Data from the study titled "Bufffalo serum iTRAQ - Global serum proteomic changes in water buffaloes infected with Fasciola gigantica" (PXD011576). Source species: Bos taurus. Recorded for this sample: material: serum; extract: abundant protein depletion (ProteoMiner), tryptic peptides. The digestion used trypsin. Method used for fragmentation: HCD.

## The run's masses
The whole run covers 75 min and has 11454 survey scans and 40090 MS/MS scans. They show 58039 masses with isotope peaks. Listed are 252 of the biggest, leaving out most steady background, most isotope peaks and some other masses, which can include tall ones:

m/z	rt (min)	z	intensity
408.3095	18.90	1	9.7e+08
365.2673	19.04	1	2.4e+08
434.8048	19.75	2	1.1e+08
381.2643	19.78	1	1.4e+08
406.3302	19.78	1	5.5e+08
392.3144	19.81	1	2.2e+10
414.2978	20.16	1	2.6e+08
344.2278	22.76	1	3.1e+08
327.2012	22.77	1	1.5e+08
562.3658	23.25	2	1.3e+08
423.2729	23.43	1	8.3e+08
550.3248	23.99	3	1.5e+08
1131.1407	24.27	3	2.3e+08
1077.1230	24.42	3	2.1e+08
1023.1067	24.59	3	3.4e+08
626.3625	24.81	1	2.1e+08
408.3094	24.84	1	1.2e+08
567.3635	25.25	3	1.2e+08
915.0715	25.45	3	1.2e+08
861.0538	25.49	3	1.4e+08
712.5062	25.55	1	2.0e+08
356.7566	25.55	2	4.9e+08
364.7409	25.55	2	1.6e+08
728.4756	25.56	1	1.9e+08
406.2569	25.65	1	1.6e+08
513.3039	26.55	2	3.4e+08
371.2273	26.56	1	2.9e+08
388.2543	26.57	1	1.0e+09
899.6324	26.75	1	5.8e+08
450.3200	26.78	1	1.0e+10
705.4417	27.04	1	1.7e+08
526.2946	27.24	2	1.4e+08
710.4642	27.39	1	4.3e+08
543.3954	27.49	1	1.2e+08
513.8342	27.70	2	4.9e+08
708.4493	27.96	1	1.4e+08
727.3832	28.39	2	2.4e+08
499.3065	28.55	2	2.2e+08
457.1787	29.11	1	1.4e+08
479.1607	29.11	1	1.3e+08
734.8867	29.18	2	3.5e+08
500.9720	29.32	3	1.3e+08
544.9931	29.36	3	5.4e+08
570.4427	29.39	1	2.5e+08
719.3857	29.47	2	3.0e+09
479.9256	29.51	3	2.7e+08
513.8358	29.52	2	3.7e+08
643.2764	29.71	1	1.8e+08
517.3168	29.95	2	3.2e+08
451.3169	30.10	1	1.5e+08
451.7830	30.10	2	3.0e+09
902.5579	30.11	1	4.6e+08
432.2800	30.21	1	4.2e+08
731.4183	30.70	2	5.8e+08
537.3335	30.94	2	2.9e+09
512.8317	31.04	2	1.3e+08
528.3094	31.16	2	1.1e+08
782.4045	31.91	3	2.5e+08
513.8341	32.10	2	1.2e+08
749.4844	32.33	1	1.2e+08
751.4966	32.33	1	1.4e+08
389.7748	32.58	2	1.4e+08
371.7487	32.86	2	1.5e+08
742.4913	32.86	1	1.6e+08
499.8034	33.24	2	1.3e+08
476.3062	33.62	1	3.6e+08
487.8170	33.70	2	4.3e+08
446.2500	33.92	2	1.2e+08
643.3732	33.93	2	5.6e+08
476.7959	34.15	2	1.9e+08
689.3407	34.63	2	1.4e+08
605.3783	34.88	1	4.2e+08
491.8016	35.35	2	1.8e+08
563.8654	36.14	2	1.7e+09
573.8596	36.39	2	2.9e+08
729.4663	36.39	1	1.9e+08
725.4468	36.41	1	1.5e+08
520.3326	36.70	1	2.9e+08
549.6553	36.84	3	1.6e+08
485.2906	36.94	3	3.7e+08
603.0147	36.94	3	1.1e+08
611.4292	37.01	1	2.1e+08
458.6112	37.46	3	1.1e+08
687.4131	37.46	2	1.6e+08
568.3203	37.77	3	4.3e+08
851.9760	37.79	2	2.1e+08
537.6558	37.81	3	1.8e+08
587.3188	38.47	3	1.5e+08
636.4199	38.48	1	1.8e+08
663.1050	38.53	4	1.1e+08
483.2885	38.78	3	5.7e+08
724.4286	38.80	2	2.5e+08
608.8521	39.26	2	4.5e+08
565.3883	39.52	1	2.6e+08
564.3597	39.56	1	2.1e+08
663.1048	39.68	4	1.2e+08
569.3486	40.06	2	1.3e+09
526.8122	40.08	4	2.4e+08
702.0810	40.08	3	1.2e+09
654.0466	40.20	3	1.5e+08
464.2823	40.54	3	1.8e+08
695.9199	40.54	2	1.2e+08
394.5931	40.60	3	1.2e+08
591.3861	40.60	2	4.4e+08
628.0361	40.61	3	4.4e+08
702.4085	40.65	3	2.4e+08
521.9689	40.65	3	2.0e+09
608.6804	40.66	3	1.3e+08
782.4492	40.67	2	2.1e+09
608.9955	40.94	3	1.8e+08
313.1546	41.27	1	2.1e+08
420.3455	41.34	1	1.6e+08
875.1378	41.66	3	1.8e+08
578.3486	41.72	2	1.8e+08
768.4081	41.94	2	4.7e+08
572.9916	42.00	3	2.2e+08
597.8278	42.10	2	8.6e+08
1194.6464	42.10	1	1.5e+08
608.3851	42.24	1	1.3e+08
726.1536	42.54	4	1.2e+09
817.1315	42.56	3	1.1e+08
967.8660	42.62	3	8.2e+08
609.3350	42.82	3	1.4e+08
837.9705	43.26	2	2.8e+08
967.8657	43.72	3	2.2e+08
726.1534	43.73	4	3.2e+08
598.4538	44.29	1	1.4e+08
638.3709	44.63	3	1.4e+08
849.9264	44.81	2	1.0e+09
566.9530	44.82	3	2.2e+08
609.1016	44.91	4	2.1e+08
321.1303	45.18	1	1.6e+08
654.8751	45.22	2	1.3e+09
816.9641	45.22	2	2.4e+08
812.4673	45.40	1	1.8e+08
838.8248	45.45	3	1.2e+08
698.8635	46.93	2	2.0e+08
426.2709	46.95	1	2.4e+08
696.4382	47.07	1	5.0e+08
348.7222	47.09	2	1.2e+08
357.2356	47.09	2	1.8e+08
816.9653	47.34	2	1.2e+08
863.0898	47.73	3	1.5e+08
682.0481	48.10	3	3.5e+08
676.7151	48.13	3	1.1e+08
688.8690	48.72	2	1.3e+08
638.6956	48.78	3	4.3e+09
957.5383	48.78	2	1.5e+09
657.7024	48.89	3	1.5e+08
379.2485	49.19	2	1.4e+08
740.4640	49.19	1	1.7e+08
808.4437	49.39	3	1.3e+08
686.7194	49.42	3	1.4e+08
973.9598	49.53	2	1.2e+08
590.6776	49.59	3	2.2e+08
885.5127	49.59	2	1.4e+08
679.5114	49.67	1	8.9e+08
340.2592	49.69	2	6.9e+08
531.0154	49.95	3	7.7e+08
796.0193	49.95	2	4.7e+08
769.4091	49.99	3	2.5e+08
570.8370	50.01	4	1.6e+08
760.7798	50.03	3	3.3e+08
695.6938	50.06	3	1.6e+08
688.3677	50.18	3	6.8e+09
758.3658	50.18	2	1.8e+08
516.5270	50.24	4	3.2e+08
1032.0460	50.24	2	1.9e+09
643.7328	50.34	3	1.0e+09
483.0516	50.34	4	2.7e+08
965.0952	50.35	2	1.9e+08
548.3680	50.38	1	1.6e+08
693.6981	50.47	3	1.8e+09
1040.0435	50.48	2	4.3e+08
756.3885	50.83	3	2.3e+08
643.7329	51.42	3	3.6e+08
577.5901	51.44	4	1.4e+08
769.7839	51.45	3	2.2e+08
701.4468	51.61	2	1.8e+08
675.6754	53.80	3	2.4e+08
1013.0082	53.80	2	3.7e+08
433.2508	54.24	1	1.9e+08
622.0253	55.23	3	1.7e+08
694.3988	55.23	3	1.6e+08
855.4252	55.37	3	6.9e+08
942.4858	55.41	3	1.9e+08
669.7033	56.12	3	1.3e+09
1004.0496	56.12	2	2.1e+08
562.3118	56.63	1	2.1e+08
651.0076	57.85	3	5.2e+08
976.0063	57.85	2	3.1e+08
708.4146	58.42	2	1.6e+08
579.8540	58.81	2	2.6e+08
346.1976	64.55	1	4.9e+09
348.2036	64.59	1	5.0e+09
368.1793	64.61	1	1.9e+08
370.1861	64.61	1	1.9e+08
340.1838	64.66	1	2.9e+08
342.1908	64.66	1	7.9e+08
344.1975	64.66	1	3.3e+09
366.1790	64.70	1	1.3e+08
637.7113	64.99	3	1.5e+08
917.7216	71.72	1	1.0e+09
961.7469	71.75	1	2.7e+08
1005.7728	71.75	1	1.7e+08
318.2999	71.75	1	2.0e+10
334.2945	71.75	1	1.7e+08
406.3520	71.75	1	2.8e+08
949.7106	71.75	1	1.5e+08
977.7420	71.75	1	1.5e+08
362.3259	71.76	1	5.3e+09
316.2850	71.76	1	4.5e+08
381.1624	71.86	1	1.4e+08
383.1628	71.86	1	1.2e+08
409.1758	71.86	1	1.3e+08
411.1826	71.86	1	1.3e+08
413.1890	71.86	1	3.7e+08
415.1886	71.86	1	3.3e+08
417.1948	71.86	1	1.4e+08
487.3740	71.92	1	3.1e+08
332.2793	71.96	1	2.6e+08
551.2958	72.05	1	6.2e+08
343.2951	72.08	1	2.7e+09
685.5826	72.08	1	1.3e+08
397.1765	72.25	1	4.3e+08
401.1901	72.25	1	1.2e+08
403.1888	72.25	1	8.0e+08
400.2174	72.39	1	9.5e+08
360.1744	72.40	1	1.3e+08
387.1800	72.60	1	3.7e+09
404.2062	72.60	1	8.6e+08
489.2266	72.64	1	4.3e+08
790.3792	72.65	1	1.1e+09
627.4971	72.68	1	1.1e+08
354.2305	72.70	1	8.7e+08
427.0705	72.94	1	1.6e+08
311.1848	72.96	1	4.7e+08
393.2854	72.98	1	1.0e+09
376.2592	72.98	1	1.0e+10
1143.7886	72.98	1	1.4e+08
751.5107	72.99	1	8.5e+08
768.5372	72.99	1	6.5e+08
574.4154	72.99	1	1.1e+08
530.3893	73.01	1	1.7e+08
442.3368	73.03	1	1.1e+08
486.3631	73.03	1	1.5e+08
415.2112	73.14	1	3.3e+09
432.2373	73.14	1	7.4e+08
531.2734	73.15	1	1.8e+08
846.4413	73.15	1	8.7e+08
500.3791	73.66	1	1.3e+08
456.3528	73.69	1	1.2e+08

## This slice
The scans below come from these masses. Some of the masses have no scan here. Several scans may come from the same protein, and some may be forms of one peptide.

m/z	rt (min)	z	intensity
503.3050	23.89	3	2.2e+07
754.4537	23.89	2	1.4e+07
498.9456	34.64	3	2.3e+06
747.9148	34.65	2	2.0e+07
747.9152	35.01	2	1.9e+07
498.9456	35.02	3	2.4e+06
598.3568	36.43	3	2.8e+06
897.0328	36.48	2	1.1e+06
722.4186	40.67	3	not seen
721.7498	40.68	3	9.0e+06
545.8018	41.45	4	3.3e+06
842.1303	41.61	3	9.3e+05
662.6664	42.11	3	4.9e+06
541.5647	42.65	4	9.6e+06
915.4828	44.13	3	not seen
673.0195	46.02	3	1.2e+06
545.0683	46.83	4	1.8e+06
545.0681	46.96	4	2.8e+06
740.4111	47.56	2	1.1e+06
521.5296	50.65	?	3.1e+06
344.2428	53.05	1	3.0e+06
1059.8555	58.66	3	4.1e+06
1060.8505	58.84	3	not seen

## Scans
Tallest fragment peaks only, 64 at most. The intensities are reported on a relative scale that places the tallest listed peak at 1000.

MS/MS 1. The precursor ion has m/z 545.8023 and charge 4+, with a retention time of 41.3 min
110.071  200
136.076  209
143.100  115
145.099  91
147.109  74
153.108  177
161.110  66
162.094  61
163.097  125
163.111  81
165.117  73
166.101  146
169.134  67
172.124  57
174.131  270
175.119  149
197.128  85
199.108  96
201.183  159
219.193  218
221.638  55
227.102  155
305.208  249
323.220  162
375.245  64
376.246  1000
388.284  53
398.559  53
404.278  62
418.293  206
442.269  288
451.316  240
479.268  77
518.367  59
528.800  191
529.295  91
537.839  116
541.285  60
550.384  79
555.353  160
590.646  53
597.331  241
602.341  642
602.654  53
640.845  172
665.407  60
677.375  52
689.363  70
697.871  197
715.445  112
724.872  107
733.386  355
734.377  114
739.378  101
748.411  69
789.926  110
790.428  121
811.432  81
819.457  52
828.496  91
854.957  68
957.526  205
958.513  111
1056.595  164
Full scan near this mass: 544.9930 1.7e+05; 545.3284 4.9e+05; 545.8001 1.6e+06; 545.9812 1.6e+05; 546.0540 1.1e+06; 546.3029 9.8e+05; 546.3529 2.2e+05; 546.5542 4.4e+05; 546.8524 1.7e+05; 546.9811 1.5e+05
Fragment assignments: no assignments
Putative IDs: no confident match

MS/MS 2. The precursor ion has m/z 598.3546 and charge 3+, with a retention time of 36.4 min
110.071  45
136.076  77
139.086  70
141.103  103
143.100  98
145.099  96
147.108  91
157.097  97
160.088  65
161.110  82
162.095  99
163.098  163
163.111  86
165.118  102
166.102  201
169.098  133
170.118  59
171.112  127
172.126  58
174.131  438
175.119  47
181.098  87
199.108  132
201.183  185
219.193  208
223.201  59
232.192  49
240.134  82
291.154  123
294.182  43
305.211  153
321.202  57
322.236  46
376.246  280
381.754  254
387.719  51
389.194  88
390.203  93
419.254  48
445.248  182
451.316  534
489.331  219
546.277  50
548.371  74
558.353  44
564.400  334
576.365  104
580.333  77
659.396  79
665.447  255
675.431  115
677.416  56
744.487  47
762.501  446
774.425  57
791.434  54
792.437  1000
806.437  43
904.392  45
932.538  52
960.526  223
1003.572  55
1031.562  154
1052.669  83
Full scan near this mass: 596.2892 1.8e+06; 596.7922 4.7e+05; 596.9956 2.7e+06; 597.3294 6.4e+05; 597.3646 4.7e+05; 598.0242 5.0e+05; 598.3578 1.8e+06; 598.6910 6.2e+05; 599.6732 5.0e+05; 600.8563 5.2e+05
Fragment assignments: {"451.316": "y1+ +K(itraq8)", "564.400": "y2+ +L", "665.447": "y3+ +T", "762.501": "y4+ +P", "381.754": "y4++", "376.246": "b1+ +(itraq8)-A", "489.331": "b2+ +L", "576.365": "b3+ +S", "677.416": "b4+ +T", "792.437": "b5+ +D", "960.526": "b7+ +PA", "1031.562": "b8+ +A", "744.487": "y4-H2O+", "558.353": "b3-H2O+", "659.396": "b4-H2O+", "774.425": "b5-H2O+", "548.371": "a3+", "932.538": "a7+", "1003.572": "a8+", "141.103": "int PA-CO", "169.098": "int PA", "171.112": "int PT-CO", "181.098": "int PT-H2O", "199.108": "int PT", "240.134": "int PAA", "305.211": "intact tag"}
Putative IDs:
  (itraq8)-ALSTDPAAPTLK(itraq8) | 99%

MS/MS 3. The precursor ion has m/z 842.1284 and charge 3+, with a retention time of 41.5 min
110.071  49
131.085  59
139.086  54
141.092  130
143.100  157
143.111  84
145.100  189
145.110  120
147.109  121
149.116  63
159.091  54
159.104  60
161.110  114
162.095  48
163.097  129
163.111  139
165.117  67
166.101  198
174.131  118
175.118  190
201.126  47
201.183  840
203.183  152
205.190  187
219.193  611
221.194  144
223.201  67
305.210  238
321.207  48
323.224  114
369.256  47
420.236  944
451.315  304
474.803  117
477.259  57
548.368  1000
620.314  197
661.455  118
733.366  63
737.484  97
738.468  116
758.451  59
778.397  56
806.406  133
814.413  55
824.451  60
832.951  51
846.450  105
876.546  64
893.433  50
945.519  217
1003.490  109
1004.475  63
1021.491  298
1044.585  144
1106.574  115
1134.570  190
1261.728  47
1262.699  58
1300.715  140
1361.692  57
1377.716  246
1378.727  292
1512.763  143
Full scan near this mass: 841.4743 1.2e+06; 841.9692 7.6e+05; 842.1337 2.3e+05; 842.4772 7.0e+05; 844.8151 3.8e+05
Fragment assignments: {"175.118": "y1+ +R", "733.366": "y6+", "846.450": "y7+ +I", "945.519": "y8+ +V", "1044.585": "y9+ +V", "1300.715": "y11+ +QQ", "369.256": "b1++ +[+304.2054]-K[+304.2054]", "1262.699": "precursor++", "305.210": "intact tag"}
Putative IDs:
  [+304.2054]-K[+304.2054]M[+15.9949]QPDQQVVINC[+58.0055]AIVR | 90%

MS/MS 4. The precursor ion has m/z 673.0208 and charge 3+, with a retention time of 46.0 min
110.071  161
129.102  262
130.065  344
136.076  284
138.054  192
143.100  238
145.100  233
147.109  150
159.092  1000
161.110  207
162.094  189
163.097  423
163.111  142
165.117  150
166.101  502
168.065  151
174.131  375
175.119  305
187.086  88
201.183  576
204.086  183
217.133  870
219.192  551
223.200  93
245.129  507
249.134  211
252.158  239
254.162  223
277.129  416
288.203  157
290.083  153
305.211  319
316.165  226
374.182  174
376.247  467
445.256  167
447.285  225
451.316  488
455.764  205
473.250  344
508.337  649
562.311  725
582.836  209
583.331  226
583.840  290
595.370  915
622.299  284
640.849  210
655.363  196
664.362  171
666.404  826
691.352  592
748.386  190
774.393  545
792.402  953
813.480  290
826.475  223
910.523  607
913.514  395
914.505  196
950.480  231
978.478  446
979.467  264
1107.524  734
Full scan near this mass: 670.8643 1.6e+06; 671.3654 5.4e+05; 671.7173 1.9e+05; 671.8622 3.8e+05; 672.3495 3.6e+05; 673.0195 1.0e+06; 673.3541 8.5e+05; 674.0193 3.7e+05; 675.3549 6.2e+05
Fragment assignments: {"451.316": "y1+ +K(itraq8)", "508.337": "y2+ +G", "595.370": "y3+ +S", "666.404": "y4+ +A", "813.480": "y5+ +F", "910.523": "y6+ +P", "455.764": "y6++", "376.247": "b1+ +(itraq8)-A", "447.285": "b2+ +A", "562.311": "b3+ +D", "691.352": "b4+ +E", "792.402": "b5+ +T", "978.478": "b6+ +W", "1107.524": "b7+ +E", "774.393": "b5-H2O+", "950.480": "a6+", "217.133": "int PF-CO", "245.129": "int PF", "316.165": "int PFA", "159.092": "W immonium", "305.211": "intact tag"}
Putative IDs:
  (itraq8)-AADETWEPFASGK(itraq8) | 99%

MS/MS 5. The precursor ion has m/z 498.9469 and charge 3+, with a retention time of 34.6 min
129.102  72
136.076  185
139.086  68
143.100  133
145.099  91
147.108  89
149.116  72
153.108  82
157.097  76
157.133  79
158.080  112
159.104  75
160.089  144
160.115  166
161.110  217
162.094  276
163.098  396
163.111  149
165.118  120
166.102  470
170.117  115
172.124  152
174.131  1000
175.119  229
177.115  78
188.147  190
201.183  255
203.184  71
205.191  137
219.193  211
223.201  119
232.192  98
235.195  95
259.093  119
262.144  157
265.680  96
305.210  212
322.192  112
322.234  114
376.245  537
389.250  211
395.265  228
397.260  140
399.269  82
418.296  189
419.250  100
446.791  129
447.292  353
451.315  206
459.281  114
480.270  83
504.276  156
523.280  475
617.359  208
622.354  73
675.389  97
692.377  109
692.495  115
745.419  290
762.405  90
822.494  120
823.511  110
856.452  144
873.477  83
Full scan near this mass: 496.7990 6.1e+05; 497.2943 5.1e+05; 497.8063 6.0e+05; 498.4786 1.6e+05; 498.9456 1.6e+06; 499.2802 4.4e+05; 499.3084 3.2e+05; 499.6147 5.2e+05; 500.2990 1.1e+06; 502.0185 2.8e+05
Fragment assignments: {"175.119": "y1+ +R", "389.250": "y3+ +TL", "504.276": "y4+ +D", "617.359": "y5+ +L", "745.419": "y6+ +Q", "873.477": "y7+ +Q", "376.245": "b1+ +(itraq8)-A", "523.280": "b2+ +M(ox)", "622.354": "b3+ +V", "856.452": "y7-NH3+", "305.210": "intact tag"}
Putative IDs:
  (itraq8)-AM(ox)VQQLDTLR | 99%

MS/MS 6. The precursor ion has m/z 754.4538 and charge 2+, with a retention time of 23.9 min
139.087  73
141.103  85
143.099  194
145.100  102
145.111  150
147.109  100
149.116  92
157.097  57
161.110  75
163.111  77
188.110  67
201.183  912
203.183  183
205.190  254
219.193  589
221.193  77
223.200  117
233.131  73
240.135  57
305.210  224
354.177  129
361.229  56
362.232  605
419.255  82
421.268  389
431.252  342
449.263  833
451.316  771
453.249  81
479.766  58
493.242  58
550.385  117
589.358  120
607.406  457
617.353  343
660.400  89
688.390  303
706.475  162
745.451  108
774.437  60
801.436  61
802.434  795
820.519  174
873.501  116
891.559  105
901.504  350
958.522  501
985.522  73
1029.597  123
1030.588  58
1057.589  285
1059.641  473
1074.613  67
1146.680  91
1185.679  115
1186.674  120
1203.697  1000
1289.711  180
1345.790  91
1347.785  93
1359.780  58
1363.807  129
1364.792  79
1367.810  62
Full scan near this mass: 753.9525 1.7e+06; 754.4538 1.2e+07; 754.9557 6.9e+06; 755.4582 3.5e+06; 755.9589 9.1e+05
Fragment assignments: {"451.316": "y1+ +K(itraq8)", "550.385": "y2+ +V", "607.406": "y3+ +G", "706.475": "y4+ +V", "820.519": "y5+ +N", "891.559": "y6+ +A", "1059.641": "y8+ +PA", "1146.680": "y9+ +S", "362.232": "b1+ +(itraq8)-G", "449.263": "b2+ +S", "617.353": "b4+ +PA", "688.390": "b5+ +A", "802.434": "b6+ +N", "901.504": "b7+ +V", "958.522": "b8+ +G", "1057.589": "b9+ +V", "431.252": "b2-H2O+", "421.268": "a2+", "589.358": "a4+", "660.400": "a5+", "774.437": "a6+", "873.501": "a7+", "1029.597": "a9+", "745.451": "precursor-H2O++", "157.097": "int VG", "240.135": "int PAA", "354.177": "int PAAN", "305.210": "intact tag"}
Putative IDs:
  (itraq8)-GSPAANVGVK(itraq8) | 99%

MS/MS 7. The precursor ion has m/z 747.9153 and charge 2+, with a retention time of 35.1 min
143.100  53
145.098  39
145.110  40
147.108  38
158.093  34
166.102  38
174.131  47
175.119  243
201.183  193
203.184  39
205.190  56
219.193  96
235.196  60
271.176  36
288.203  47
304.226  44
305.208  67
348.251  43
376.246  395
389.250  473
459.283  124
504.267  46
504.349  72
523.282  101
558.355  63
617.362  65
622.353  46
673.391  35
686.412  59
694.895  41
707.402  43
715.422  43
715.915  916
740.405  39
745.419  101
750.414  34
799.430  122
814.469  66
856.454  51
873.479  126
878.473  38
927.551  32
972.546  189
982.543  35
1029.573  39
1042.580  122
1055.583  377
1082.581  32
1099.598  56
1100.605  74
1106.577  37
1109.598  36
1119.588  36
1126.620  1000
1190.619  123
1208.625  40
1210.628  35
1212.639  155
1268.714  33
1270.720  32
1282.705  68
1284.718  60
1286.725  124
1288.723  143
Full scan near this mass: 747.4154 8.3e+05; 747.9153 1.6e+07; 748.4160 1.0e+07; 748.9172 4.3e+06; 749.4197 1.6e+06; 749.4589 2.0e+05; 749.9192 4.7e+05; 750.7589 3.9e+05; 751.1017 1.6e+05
Same neutral mass as scan 5, in a different charge state. The peaks in common include that scan's b1+, b2+, b3+, y1+, y3+, y5+, y6+ and y7+.
Fragment assignments: {"175.119": "y1+ +R", "288.203": "y2+ +L", "389.250": "y3+ +T", "617.362": "y5+ +LD", "745.419": "y6+ +Q", "873.479": "y7+ +Q", "972.546": "y8+ +V", "1119.588": "y9+ +M(ox)", "376.246": "b1+ +(itraq8)-A", "523.282": "b2+ +M(ox)", "622.353": "b3+ +V", "750.414": "b4+ +Q", "878.473": "b5+ +Q", "1106.577": "b7+ +LD", "158.093": "y1-NH3+", "271.176": "y2-NH3+", "856.454": "y7-NH3+", "1055.583": "y9-CH4SO+", "459.283": "b2-CH4SO+", "558.355": "b3-CH4SO+", "686.412": "b4-CH4SO+", "814.469": "b5-CH4SO+", "927.551": "b6-CH4SO+", "1042.580": "b7-CH4SO+", "348.251": "a1+", "715.915": "precursor-CH4SO++"}
Putative IDs:
  (itraq8)-AM(ox)VQQLDTLR | 99%

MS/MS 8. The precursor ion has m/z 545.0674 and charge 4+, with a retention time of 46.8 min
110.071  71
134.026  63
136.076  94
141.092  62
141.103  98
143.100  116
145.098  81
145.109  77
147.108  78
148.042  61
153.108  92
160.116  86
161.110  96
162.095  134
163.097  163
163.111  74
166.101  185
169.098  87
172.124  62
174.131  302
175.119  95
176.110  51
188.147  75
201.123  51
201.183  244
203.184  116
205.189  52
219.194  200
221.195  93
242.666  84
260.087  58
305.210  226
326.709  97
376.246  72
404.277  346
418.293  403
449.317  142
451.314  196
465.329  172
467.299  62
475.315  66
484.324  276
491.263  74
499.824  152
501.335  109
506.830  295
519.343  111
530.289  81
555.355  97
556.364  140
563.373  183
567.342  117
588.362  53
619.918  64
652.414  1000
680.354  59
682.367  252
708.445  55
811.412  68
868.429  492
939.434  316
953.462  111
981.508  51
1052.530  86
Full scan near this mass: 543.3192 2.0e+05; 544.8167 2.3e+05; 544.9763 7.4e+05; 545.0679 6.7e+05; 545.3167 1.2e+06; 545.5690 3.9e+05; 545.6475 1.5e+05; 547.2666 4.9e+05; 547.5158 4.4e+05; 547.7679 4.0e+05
Fragment assignments: no assignments
Putative IDs: unidentified

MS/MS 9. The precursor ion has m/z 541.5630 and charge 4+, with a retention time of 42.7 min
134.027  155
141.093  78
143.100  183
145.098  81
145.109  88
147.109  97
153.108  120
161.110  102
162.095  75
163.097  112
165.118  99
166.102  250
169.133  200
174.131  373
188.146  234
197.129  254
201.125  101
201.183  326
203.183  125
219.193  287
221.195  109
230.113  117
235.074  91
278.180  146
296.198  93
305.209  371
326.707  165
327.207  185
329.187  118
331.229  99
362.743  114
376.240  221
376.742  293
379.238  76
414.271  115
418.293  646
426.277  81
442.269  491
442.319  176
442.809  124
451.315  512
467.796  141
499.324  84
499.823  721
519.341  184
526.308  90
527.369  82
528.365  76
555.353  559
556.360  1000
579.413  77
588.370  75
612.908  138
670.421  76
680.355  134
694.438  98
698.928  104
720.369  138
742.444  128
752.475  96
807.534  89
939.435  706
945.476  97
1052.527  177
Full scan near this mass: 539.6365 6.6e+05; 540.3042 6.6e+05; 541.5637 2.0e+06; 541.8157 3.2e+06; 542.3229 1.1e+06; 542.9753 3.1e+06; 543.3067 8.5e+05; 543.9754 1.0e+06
Fragment assignments: {"451.315": "y1+ +K[+304.2054]", "499.823": "y3++ +DK[+304.2054]", "556.360": "y4++ +L", "612.908": "y5++ +L", "670.421": "y6++ +D", "698.928": "y7++ +G", "742.444": "y8++ +S", "418.293": "b1+ +[+304.2054]-I", "519.341": "b2+ +T", "680.355": "b3+ +C[+58.0055]", "939.435": "b6+ +SGD", "1052.527": "b7+ +L", "305.209": "intact tag"}
Putative IDs:
  [+304.2054]-ITC[+58.0055]SGDLLDK[+304.2054]K[+304.2054] | 90%

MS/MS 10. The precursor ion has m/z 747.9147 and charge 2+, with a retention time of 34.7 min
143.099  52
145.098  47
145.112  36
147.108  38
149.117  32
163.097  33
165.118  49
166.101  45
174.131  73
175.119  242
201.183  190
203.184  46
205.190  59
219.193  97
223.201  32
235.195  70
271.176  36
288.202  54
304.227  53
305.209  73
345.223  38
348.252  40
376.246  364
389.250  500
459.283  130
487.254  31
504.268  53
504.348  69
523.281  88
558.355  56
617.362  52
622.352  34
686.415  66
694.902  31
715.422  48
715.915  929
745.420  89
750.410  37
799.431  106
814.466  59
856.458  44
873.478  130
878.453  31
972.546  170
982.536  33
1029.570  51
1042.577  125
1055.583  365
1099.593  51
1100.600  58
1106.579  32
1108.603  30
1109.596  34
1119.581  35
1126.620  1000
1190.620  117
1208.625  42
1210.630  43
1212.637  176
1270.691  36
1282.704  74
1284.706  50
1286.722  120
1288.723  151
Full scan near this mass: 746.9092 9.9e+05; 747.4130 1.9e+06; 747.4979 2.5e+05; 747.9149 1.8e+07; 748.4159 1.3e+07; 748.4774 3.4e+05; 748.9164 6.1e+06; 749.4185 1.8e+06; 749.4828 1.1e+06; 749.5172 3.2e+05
The same precursor as scan 7 and at about the same time. Recurring here: scan 7's y1+, y2+, y3+, y5+, y6+, y7+, y8+ and y9+.
Fragment assignments: {"175.119": "y1+ +R", "288.202": "y2+ +L", "389.250": "y3+ +T", "617.362": "y5+ +LD", "745.420": "y6+ +Q", "873.478": "y7+ +Q", "972.546": "y8+ +V", "1119.581": "y9+ +M(ox)", "376.246": "b1+ +(itraq8)-A", "523.281": "b2+ +M(ox)", "622.352": "b3+ +V", "750.410": "b4+ +Q", "1106.579": "b7+ +QLD", "271.176": "y2-NH3+", "487.254": "y4-NH3+", "856.458": "y7-NH3+", "1055.583": "y9-CH4SO+", "459.283": "b2-CH4SO+", "558.355": "b3-CH4SO+", "686.415": "b4-CH4SO+", "814.466": "b5-CH4SO+", "1042.577": "b7-CH4SO+", "348.252": "a1+", "715.915": "precursor-CH4SO++", "305.209": "intact tag"}
Putative IDs:
  (itraq8)-AM(ox)VQQLDTLR | 99%

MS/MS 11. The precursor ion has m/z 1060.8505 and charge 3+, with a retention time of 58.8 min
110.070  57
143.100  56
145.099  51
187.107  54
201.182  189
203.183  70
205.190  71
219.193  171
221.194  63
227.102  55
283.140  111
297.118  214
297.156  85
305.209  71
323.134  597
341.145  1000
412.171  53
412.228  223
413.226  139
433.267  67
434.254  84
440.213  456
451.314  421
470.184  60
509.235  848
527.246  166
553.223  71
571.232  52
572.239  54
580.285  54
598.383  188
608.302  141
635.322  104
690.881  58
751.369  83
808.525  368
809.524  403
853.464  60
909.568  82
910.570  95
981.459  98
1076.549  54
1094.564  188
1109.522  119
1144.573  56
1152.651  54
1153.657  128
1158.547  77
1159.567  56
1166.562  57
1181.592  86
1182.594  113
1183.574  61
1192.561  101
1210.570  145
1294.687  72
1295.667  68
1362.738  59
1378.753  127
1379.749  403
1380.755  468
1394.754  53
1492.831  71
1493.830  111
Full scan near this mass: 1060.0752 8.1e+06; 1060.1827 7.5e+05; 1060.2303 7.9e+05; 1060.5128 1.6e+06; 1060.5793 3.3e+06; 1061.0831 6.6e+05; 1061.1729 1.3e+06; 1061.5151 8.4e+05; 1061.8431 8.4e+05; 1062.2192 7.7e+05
Fragment assignments: {"1158.547": "y10+", "434.254": "b1+ +(itraq8)-E", "751.369": "b4+ +TTD", "981.459": "b6+ +TE", "1109.522": "b7+ +Q", "1210.570": "b8+ +T", "1181.592": "y11-CH4SO+", "1192.561": "b8-H2O+", "305.209": "intact tag", "1182.594": "y11-CH4SO+ isotope"}
Putative IDs:
  (itraq8)-ETTDTEQTPGQEVVLSPGSFM(ox)SITFR at M+3 | 20%
  (itraq8)-ETTDTEQTPGQ(deam)EVVLSPGSFM(ox)SITFR at M+2 | 20%
  (itraq8)-ETTDTEQTPGQEVVLSP(ox)GSFMSITFR at M+3 | 15%

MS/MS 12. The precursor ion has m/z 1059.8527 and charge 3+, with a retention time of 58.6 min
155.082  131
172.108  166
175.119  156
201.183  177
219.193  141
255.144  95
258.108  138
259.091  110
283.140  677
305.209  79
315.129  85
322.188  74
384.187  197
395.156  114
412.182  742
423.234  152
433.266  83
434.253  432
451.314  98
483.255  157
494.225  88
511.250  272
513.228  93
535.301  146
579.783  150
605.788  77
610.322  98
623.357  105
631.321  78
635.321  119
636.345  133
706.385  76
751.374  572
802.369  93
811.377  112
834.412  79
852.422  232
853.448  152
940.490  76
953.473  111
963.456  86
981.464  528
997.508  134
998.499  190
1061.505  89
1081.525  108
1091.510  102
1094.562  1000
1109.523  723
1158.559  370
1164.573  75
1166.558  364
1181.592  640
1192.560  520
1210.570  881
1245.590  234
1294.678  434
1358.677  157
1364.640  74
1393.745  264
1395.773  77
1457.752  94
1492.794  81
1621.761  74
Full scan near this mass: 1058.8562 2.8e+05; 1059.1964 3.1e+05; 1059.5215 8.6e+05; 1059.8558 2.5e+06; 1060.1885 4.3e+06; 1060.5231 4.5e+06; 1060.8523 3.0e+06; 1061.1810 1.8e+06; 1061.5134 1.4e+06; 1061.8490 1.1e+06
Fragment assignments: {"175.119": "y1+ +R", "322.188": "y2+ +F", "423.234": "y3+ +T", "1061.505": "y9+", "1158.559": "y10+ +P", "579.783": "y10++", "1245.590": "y11+ +S", "1358.677": "y12+ +L", "1457.752": "y13+ +V", "434.253": "b1+ +(itraq8)-E", "535.301": "b2+ +T", "636.345": "b3+ +T", "751.374": "b4+ +D", "852.422": "b5+ +T", "981.464": "b6+ +E", "1109.523": "b7+ +Q", "1210.570": "b8+ +T", "1364.640": "b10+ +PG", "1621.761": "b12+ +QE", "706.385": "y6-CH4SO+", "853.448": "y7-CH4SO+", "940.490": "y8-CH4SO+", "997.508": "y9-CH4SO+", "1094.562": "y10-CH4SO+", "1181.592": "y11-CH4SO+", "1294.678": "y12-CH4SO+", "1393.745": "y13-CH4SO+", "834.412": "b5-H2O+", "963.456": "b6-H2O+", "1091.510": "b7-H2O+", "1192.560": "b8-H2O+", "953.473": "a6+", "1081.525": "a7+", "155.082": "int PG", "258.108": "int EQ", "283.140": "int PGQ", "315.129": "int GQE", "384.187": "int QTPG", "412.182": "int PGQE", "511.250": "int PGQEV", "610.322": "int PGQEVV"}
Putative IDs:
  (itraq8)-ETTDTEQTPGQEVVLSPGSFM(ox)SITFR | 98%

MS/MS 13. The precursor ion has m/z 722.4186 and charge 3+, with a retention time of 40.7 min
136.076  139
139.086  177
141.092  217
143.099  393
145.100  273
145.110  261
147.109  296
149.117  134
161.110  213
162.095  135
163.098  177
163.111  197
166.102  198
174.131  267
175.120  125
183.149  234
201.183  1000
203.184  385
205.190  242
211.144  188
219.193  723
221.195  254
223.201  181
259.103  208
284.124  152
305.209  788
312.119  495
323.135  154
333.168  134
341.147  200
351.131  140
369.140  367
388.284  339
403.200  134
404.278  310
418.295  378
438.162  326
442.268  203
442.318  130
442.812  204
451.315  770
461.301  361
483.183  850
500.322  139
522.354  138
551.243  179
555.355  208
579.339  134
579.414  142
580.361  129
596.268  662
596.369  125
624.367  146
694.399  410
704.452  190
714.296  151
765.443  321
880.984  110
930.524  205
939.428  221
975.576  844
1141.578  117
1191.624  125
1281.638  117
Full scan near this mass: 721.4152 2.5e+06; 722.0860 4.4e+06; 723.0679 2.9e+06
Fragment assignments: {"451.315": "y1+ +K[+304.2054]", "442.318": "y2++ +K[+304.2054]", "418.295": "b1+ +[+304.2054]-I", "939.428": "b6+"}
Putative IDs:
  [+304.2054]-ITC[+58.0055]SGDLLDK[+304.2054]K[+304.2054] at M+2 | 25%

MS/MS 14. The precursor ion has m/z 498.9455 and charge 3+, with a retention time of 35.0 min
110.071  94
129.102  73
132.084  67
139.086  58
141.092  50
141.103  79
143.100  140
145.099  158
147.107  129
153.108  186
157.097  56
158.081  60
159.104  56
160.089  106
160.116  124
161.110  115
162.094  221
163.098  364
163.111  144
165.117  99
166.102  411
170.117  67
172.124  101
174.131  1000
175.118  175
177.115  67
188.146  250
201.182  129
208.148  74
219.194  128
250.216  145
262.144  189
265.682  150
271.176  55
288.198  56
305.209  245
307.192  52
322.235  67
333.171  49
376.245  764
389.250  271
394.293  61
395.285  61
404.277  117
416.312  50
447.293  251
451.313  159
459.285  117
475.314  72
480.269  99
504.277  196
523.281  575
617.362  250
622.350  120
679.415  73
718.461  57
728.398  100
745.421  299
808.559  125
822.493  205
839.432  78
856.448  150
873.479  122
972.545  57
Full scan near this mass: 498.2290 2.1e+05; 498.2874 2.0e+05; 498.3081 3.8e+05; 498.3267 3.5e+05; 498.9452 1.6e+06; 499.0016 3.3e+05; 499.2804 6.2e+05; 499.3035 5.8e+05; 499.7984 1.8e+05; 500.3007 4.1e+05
The same neutral mass as scan 10, at another charge and at about the same time. Shared peaks include that scan's b3+, y1+, y2+, y3+, y5+, y6+, y7+ and y8+.
Fragment assignments: {"175.118": "y1+ +R", "288.198": "y2+ +L", "389.250": "y3+ +T", "504.277": "y4+ +D", "617.362": "y5+ +L", "745.421": "y6+ +Q", "873.479": "y7+ +Q", "972.545": "y8+ +V", "376.245": "b1+ +(itraq8)-A", "523.281": "b2+ +M(ox)", "622.350": "b3+ +V", "271.176": "y2-NH3+", "728.398": "y6-NH3+", "856.448": "y7-NH3+", "459.285": "b2-CH4SO+", "305.209": "intact tag"}
Putative IDs:
  (itraq8)-AM(ox)VQQLDTLR | 99%

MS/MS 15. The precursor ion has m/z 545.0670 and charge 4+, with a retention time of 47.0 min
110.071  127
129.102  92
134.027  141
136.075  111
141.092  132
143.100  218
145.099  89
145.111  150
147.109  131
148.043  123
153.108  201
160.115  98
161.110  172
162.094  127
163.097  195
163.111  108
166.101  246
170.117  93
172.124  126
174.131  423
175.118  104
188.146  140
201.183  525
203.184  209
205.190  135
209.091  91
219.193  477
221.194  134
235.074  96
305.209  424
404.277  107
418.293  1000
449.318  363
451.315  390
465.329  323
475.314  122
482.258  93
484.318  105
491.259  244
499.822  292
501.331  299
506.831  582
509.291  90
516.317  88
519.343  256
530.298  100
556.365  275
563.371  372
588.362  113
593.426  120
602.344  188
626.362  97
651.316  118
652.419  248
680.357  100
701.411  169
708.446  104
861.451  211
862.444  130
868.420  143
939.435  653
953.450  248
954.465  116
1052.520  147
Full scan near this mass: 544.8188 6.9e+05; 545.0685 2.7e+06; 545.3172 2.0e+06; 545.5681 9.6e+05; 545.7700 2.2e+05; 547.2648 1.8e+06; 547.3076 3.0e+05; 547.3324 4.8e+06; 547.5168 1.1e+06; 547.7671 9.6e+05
Fragment assignments: no assignments
Putative IDs: no peptide assigned

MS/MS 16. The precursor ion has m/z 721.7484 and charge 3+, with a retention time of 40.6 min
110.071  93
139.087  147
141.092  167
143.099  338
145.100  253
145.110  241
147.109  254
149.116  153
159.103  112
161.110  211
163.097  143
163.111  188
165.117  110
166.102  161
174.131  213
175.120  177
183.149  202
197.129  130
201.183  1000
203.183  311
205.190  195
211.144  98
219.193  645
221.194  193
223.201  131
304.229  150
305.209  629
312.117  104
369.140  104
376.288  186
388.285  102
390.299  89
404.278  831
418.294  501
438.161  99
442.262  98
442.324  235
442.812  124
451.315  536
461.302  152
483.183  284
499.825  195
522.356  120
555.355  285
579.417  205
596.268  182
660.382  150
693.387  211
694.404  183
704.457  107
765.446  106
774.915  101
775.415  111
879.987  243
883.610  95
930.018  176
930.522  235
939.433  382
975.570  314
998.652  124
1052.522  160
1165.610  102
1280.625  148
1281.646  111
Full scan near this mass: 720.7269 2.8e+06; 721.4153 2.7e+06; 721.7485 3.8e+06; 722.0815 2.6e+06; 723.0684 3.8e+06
The same neutral mass as scan 9, in a different charge state, but 2 min earlier. Recurring here: that scan's b1+, b6+, b7+, y1+ and y3++.
Fragment assignments: {"451.315": "y1+ +K[+304.2054]", "883.610": "y2+ +K[+304.2054]", "998.652": "y3+ +D", "499.825": "y3++", "418.294": "b1+ +[+304.2054]-I", "939.433": "b6+", "1052.522": "b7+ +L", "1165.610": "b8+ +L", "1280.625": "b9+ +D", "390.299": "a1+", "305.209": "intact tag"}
Putative IDs:
  [+304.2054]-ITC[+58.0055]SGDLLDK[+304.2054]K[+304.2054] | 90%

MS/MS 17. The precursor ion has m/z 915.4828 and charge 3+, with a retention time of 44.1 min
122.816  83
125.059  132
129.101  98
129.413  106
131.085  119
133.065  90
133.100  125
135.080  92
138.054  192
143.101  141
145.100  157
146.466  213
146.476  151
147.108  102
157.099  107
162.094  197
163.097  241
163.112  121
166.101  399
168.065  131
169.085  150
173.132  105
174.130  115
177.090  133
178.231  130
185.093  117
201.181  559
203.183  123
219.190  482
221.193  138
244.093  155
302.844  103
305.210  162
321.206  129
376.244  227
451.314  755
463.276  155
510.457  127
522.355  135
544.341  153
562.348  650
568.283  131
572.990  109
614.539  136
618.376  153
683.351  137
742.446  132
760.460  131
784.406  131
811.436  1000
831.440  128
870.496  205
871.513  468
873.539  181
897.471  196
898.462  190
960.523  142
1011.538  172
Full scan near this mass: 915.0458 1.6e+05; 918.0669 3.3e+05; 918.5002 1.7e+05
Fragment assignments: {"451.314": "y1+ +K[+304.2054]", "522.355": "y2+ +A", "811.436": "y4+ +QC[+58.0055]", "898.462": "y5+ +S", "1011.538": "y6+ +L", "376.244": "b1+ +[+304.2054]-A", "463.276": "b2+ +S", "562.348": "b3+ +V", "760.460": "b5+ +PT", "873.539": "b6+ +I", "544.341": "b3-H2O+", "742.446": "b5-H2O+", "305.210": "intact tag"}
Putative IDs:
  [+304.2054]-ASVPTIQDQASAMQLSQC[+58.0055]AK[+304.2054] at M+1 | 85%

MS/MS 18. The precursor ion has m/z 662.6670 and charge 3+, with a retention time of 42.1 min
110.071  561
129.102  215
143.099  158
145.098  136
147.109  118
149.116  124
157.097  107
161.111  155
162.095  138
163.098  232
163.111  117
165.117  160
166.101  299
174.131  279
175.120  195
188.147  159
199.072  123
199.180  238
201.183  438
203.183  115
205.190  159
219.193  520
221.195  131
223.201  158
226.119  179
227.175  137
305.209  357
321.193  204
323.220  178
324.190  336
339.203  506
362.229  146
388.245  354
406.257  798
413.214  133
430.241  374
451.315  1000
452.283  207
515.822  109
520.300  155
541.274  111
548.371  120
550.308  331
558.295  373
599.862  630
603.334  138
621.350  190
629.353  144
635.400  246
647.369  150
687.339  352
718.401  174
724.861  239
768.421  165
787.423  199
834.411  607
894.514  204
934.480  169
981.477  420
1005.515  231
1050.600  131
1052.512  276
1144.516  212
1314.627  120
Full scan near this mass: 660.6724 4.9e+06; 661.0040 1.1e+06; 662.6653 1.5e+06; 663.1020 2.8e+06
Fragment assignments: no assignments
Putative IDs: unidentified

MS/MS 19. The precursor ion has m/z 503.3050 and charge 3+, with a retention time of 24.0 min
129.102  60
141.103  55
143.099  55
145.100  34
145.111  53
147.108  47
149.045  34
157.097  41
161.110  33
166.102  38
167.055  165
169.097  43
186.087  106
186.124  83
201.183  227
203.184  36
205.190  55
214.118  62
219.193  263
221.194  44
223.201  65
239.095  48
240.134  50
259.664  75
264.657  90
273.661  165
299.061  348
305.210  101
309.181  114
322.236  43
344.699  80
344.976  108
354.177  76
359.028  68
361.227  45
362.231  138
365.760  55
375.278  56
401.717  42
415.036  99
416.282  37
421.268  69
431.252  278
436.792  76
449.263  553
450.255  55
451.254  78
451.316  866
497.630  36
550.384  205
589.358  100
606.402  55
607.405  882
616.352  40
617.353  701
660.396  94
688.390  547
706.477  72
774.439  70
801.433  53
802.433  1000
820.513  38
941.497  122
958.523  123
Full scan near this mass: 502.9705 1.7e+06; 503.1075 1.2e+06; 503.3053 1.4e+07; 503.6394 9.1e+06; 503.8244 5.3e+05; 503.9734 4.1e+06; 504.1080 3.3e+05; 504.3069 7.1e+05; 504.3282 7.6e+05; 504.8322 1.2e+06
Same neutral mass as scan 6, in a different charge state and at about the same time. Recurring here: scan 6's b5+, b6+, b8+, y1+, y2+, y3+, y4+ and y5+.
Fragment assignments: {"451.316": "y1+ +K(itraq8)", "550.384": "y2+ +V", "607.405": "y3+ +G", "706.477": "y4+ +V", "820.513": "y5+ +N", "362.231": "b1+ +(itraq8)-G", "449.263": "b2+ +S", "617.353": "b4+ +PA", "688.390": "b5+ +A", "802.433": "b6+ +N", "958.523": "b8+ +VG", "431.252": "b2-H2O+", "941.497": "b8-NH3+", "421.268": "a2+", "589.358": "a4+", "660.396": "a5+", "774.439": "a6+", "497.630": "precursor-NH3+++", "129.102": "int VG-CO", "141.103": "int PA-CO", "157.097": "int VG", "169.097": "int PA", "186.087": "int AN", "186.124": "int NV-CO", "214.118": "int NV", "240.134": "int PAA", "354.177": "int PAAN", "305.210": "intact tag"}
Putative IDs:
  (itraq8)-GSPAANVGVK(itraq8) | 99%

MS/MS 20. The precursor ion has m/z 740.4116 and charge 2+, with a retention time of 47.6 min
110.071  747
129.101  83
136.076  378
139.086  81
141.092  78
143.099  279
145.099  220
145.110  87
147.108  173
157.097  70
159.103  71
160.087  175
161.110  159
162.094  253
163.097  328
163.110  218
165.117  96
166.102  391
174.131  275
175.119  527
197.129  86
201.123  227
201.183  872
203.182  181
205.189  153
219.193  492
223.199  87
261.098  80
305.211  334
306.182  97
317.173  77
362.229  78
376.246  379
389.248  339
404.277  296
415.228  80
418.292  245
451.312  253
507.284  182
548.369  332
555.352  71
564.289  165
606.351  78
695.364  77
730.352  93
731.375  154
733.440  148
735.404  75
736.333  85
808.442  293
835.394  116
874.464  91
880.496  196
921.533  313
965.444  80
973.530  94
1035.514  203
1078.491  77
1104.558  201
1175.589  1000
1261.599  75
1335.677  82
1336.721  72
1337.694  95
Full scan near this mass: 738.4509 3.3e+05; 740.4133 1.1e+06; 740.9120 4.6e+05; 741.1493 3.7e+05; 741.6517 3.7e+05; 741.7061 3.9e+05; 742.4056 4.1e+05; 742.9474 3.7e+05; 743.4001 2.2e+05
Relative to scan 14, the neutral mass is about 15.01 Da lighter. Recurring here: scan 14's b1+, y1+ and y3+.
Fragment assignments: {"175.119": "y1+ +R", "389.248": "y3+ +TL", "874.464": "y7+", "973.530": "y8+ +V", "1104.558": "y9+ +M", "376.246": "b1+ +(itraq8)-A", "507.284": "b2+ +M", "606.351": "b3+ +V", "735.404": "b4+ +Q(deam)", "1175.589": "b8-NH3+", "305.211": "intact tag"}
Putative IDs:
  (itraq8)-AMVQ(deam)QLDTLR | 90%
  (itraq8)-AMVQQ(deam)LDTLR | 5%

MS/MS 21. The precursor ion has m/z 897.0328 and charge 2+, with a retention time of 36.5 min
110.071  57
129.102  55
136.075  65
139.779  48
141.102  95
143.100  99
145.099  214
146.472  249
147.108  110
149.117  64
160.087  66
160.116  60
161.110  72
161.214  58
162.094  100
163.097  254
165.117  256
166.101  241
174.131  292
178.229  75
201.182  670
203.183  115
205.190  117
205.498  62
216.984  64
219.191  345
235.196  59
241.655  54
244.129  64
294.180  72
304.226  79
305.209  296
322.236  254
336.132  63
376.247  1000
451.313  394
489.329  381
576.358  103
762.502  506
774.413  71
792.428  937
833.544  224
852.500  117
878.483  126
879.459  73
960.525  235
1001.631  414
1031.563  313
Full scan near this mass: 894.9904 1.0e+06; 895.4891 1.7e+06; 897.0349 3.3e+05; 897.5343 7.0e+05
Same neutral mass as scan 2, in a different charge state and at about the same time. Recurring here: that scan's b1+, b2+, b3+, b5+, b7+, b8+, y1+ and y4+.
Fragment assignments: {"451.313": "y1+ +K(itraq8)", "762.502": "y4+ +PTL", "833.544": "y5+ +A", "1001.631": "y7+ +PA", "376.247": "b1+ +(itraq8)-A", "489.329": "b2+ +L", "576.358": "b3+ +S", "792.428": "b5+ +TD", "960.525": "b7+ +PA", "1031.563": "b8+ +A", "774.413": "b5-H2O+", "305.209": "intact tag"}
Putative IDs:
  (itraq8)-ALSTDPAAPTLK(itraq8) | 99%

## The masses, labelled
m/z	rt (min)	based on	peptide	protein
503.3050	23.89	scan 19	(itraq8)-GSPAANVGVK(itraq8)	TTR
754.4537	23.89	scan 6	(itraq8)-GSPAANVGVK(itraq8)	TTR
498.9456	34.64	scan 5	(itraq8)-AM(ox)VQQLDTLR	APOA4
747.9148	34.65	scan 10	(itraq8)-AM(ox)VQQLDTLR	APOA4
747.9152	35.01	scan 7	(itraq8)-AM(ox)VQQLDTLR	APOA4
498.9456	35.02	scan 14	(itraq8)-AM(ox)VQQLDTLR	APOA4
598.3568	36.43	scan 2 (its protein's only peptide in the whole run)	(itraq8)-ALSTDPAAPTLK(itraq8)	TLN1 (rests on one peptide)
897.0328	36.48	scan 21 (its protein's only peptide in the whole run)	(itraq8)-ALSTDPAAPTLK(itraq8)	TLN1 (rests on one peptide)
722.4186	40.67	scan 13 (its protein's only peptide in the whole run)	[+304.2054]-ITC[+58.0055]SGDLLDK[+304.2054]K[+304.2054] at M+2 (only a guess)	Ig-like domain-containing protein (A6QM09), if the peptide is right (rests on one peptide)
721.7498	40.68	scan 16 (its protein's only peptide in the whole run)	[+304.2054]-ITC[+58.0055]SGDLLDK[+304.2054]K[+304.2054]	Ig-like domain-containing protein (A6QM09) (rests on one peptide)
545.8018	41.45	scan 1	unlabelled	-
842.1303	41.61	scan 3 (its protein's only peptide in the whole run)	[+304.2054]-K[+304.2054]M[+15.9949]QPDQQVVINC[+58.0055]AIVR	VASP (rests on one peptide)
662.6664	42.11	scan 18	unlabelled	-
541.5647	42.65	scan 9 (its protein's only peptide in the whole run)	[+304.2054]-ITC[+58.0055]SGDLLDK[+304.2054]K[+304.2054]	Ig-like domain-containing protein (A6QM09) (rests on one peptide)
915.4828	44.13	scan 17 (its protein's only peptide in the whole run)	[+304.2054]-ASVPTIQDQASAMQLSQC[+58.0055]AK[+304.2054] at M+1	TLN1 (rests on one peptide)
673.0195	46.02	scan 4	(itraq8)-AADETWEPFASGK(itraq8)	TTR
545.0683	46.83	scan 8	unlabelled	-
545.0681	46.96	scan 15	unlabelled	-
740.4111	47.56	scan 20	(itraq8)-AMVQ(deam)QLDTLR (site uncertain)	APOA4
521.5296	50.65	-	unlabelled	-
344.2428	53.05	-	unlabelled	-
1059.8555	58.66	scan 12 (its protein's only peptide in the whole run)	(itraq8)-ETTDTEQTPGQEVVLSPGSFM(ox)SITFR	MASP1 (rests on one peptide)
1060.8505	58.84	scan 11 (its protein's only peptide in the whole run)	(itraq8)-ETTDTEQTPGQEVVLSPGSFM(ox)SITFR at M+3 (only a guess)	MASP1, if the peptide is right (rests on one peptide)

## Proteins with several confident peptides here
- Scans 2, 17 and 21: 2 peptides of Talin 1 (TLN1, A0AAA9RW41, Bos taurus). These scans cover residues 1023-1042 and 1338-1349 of its 2558 residues.
- Scans 4, 6 and 19: 2 peptides of Transthyretin (TTR, O46375, Bos taurus). These scans cover residues 42-51 and 56-68 of its 147 residues.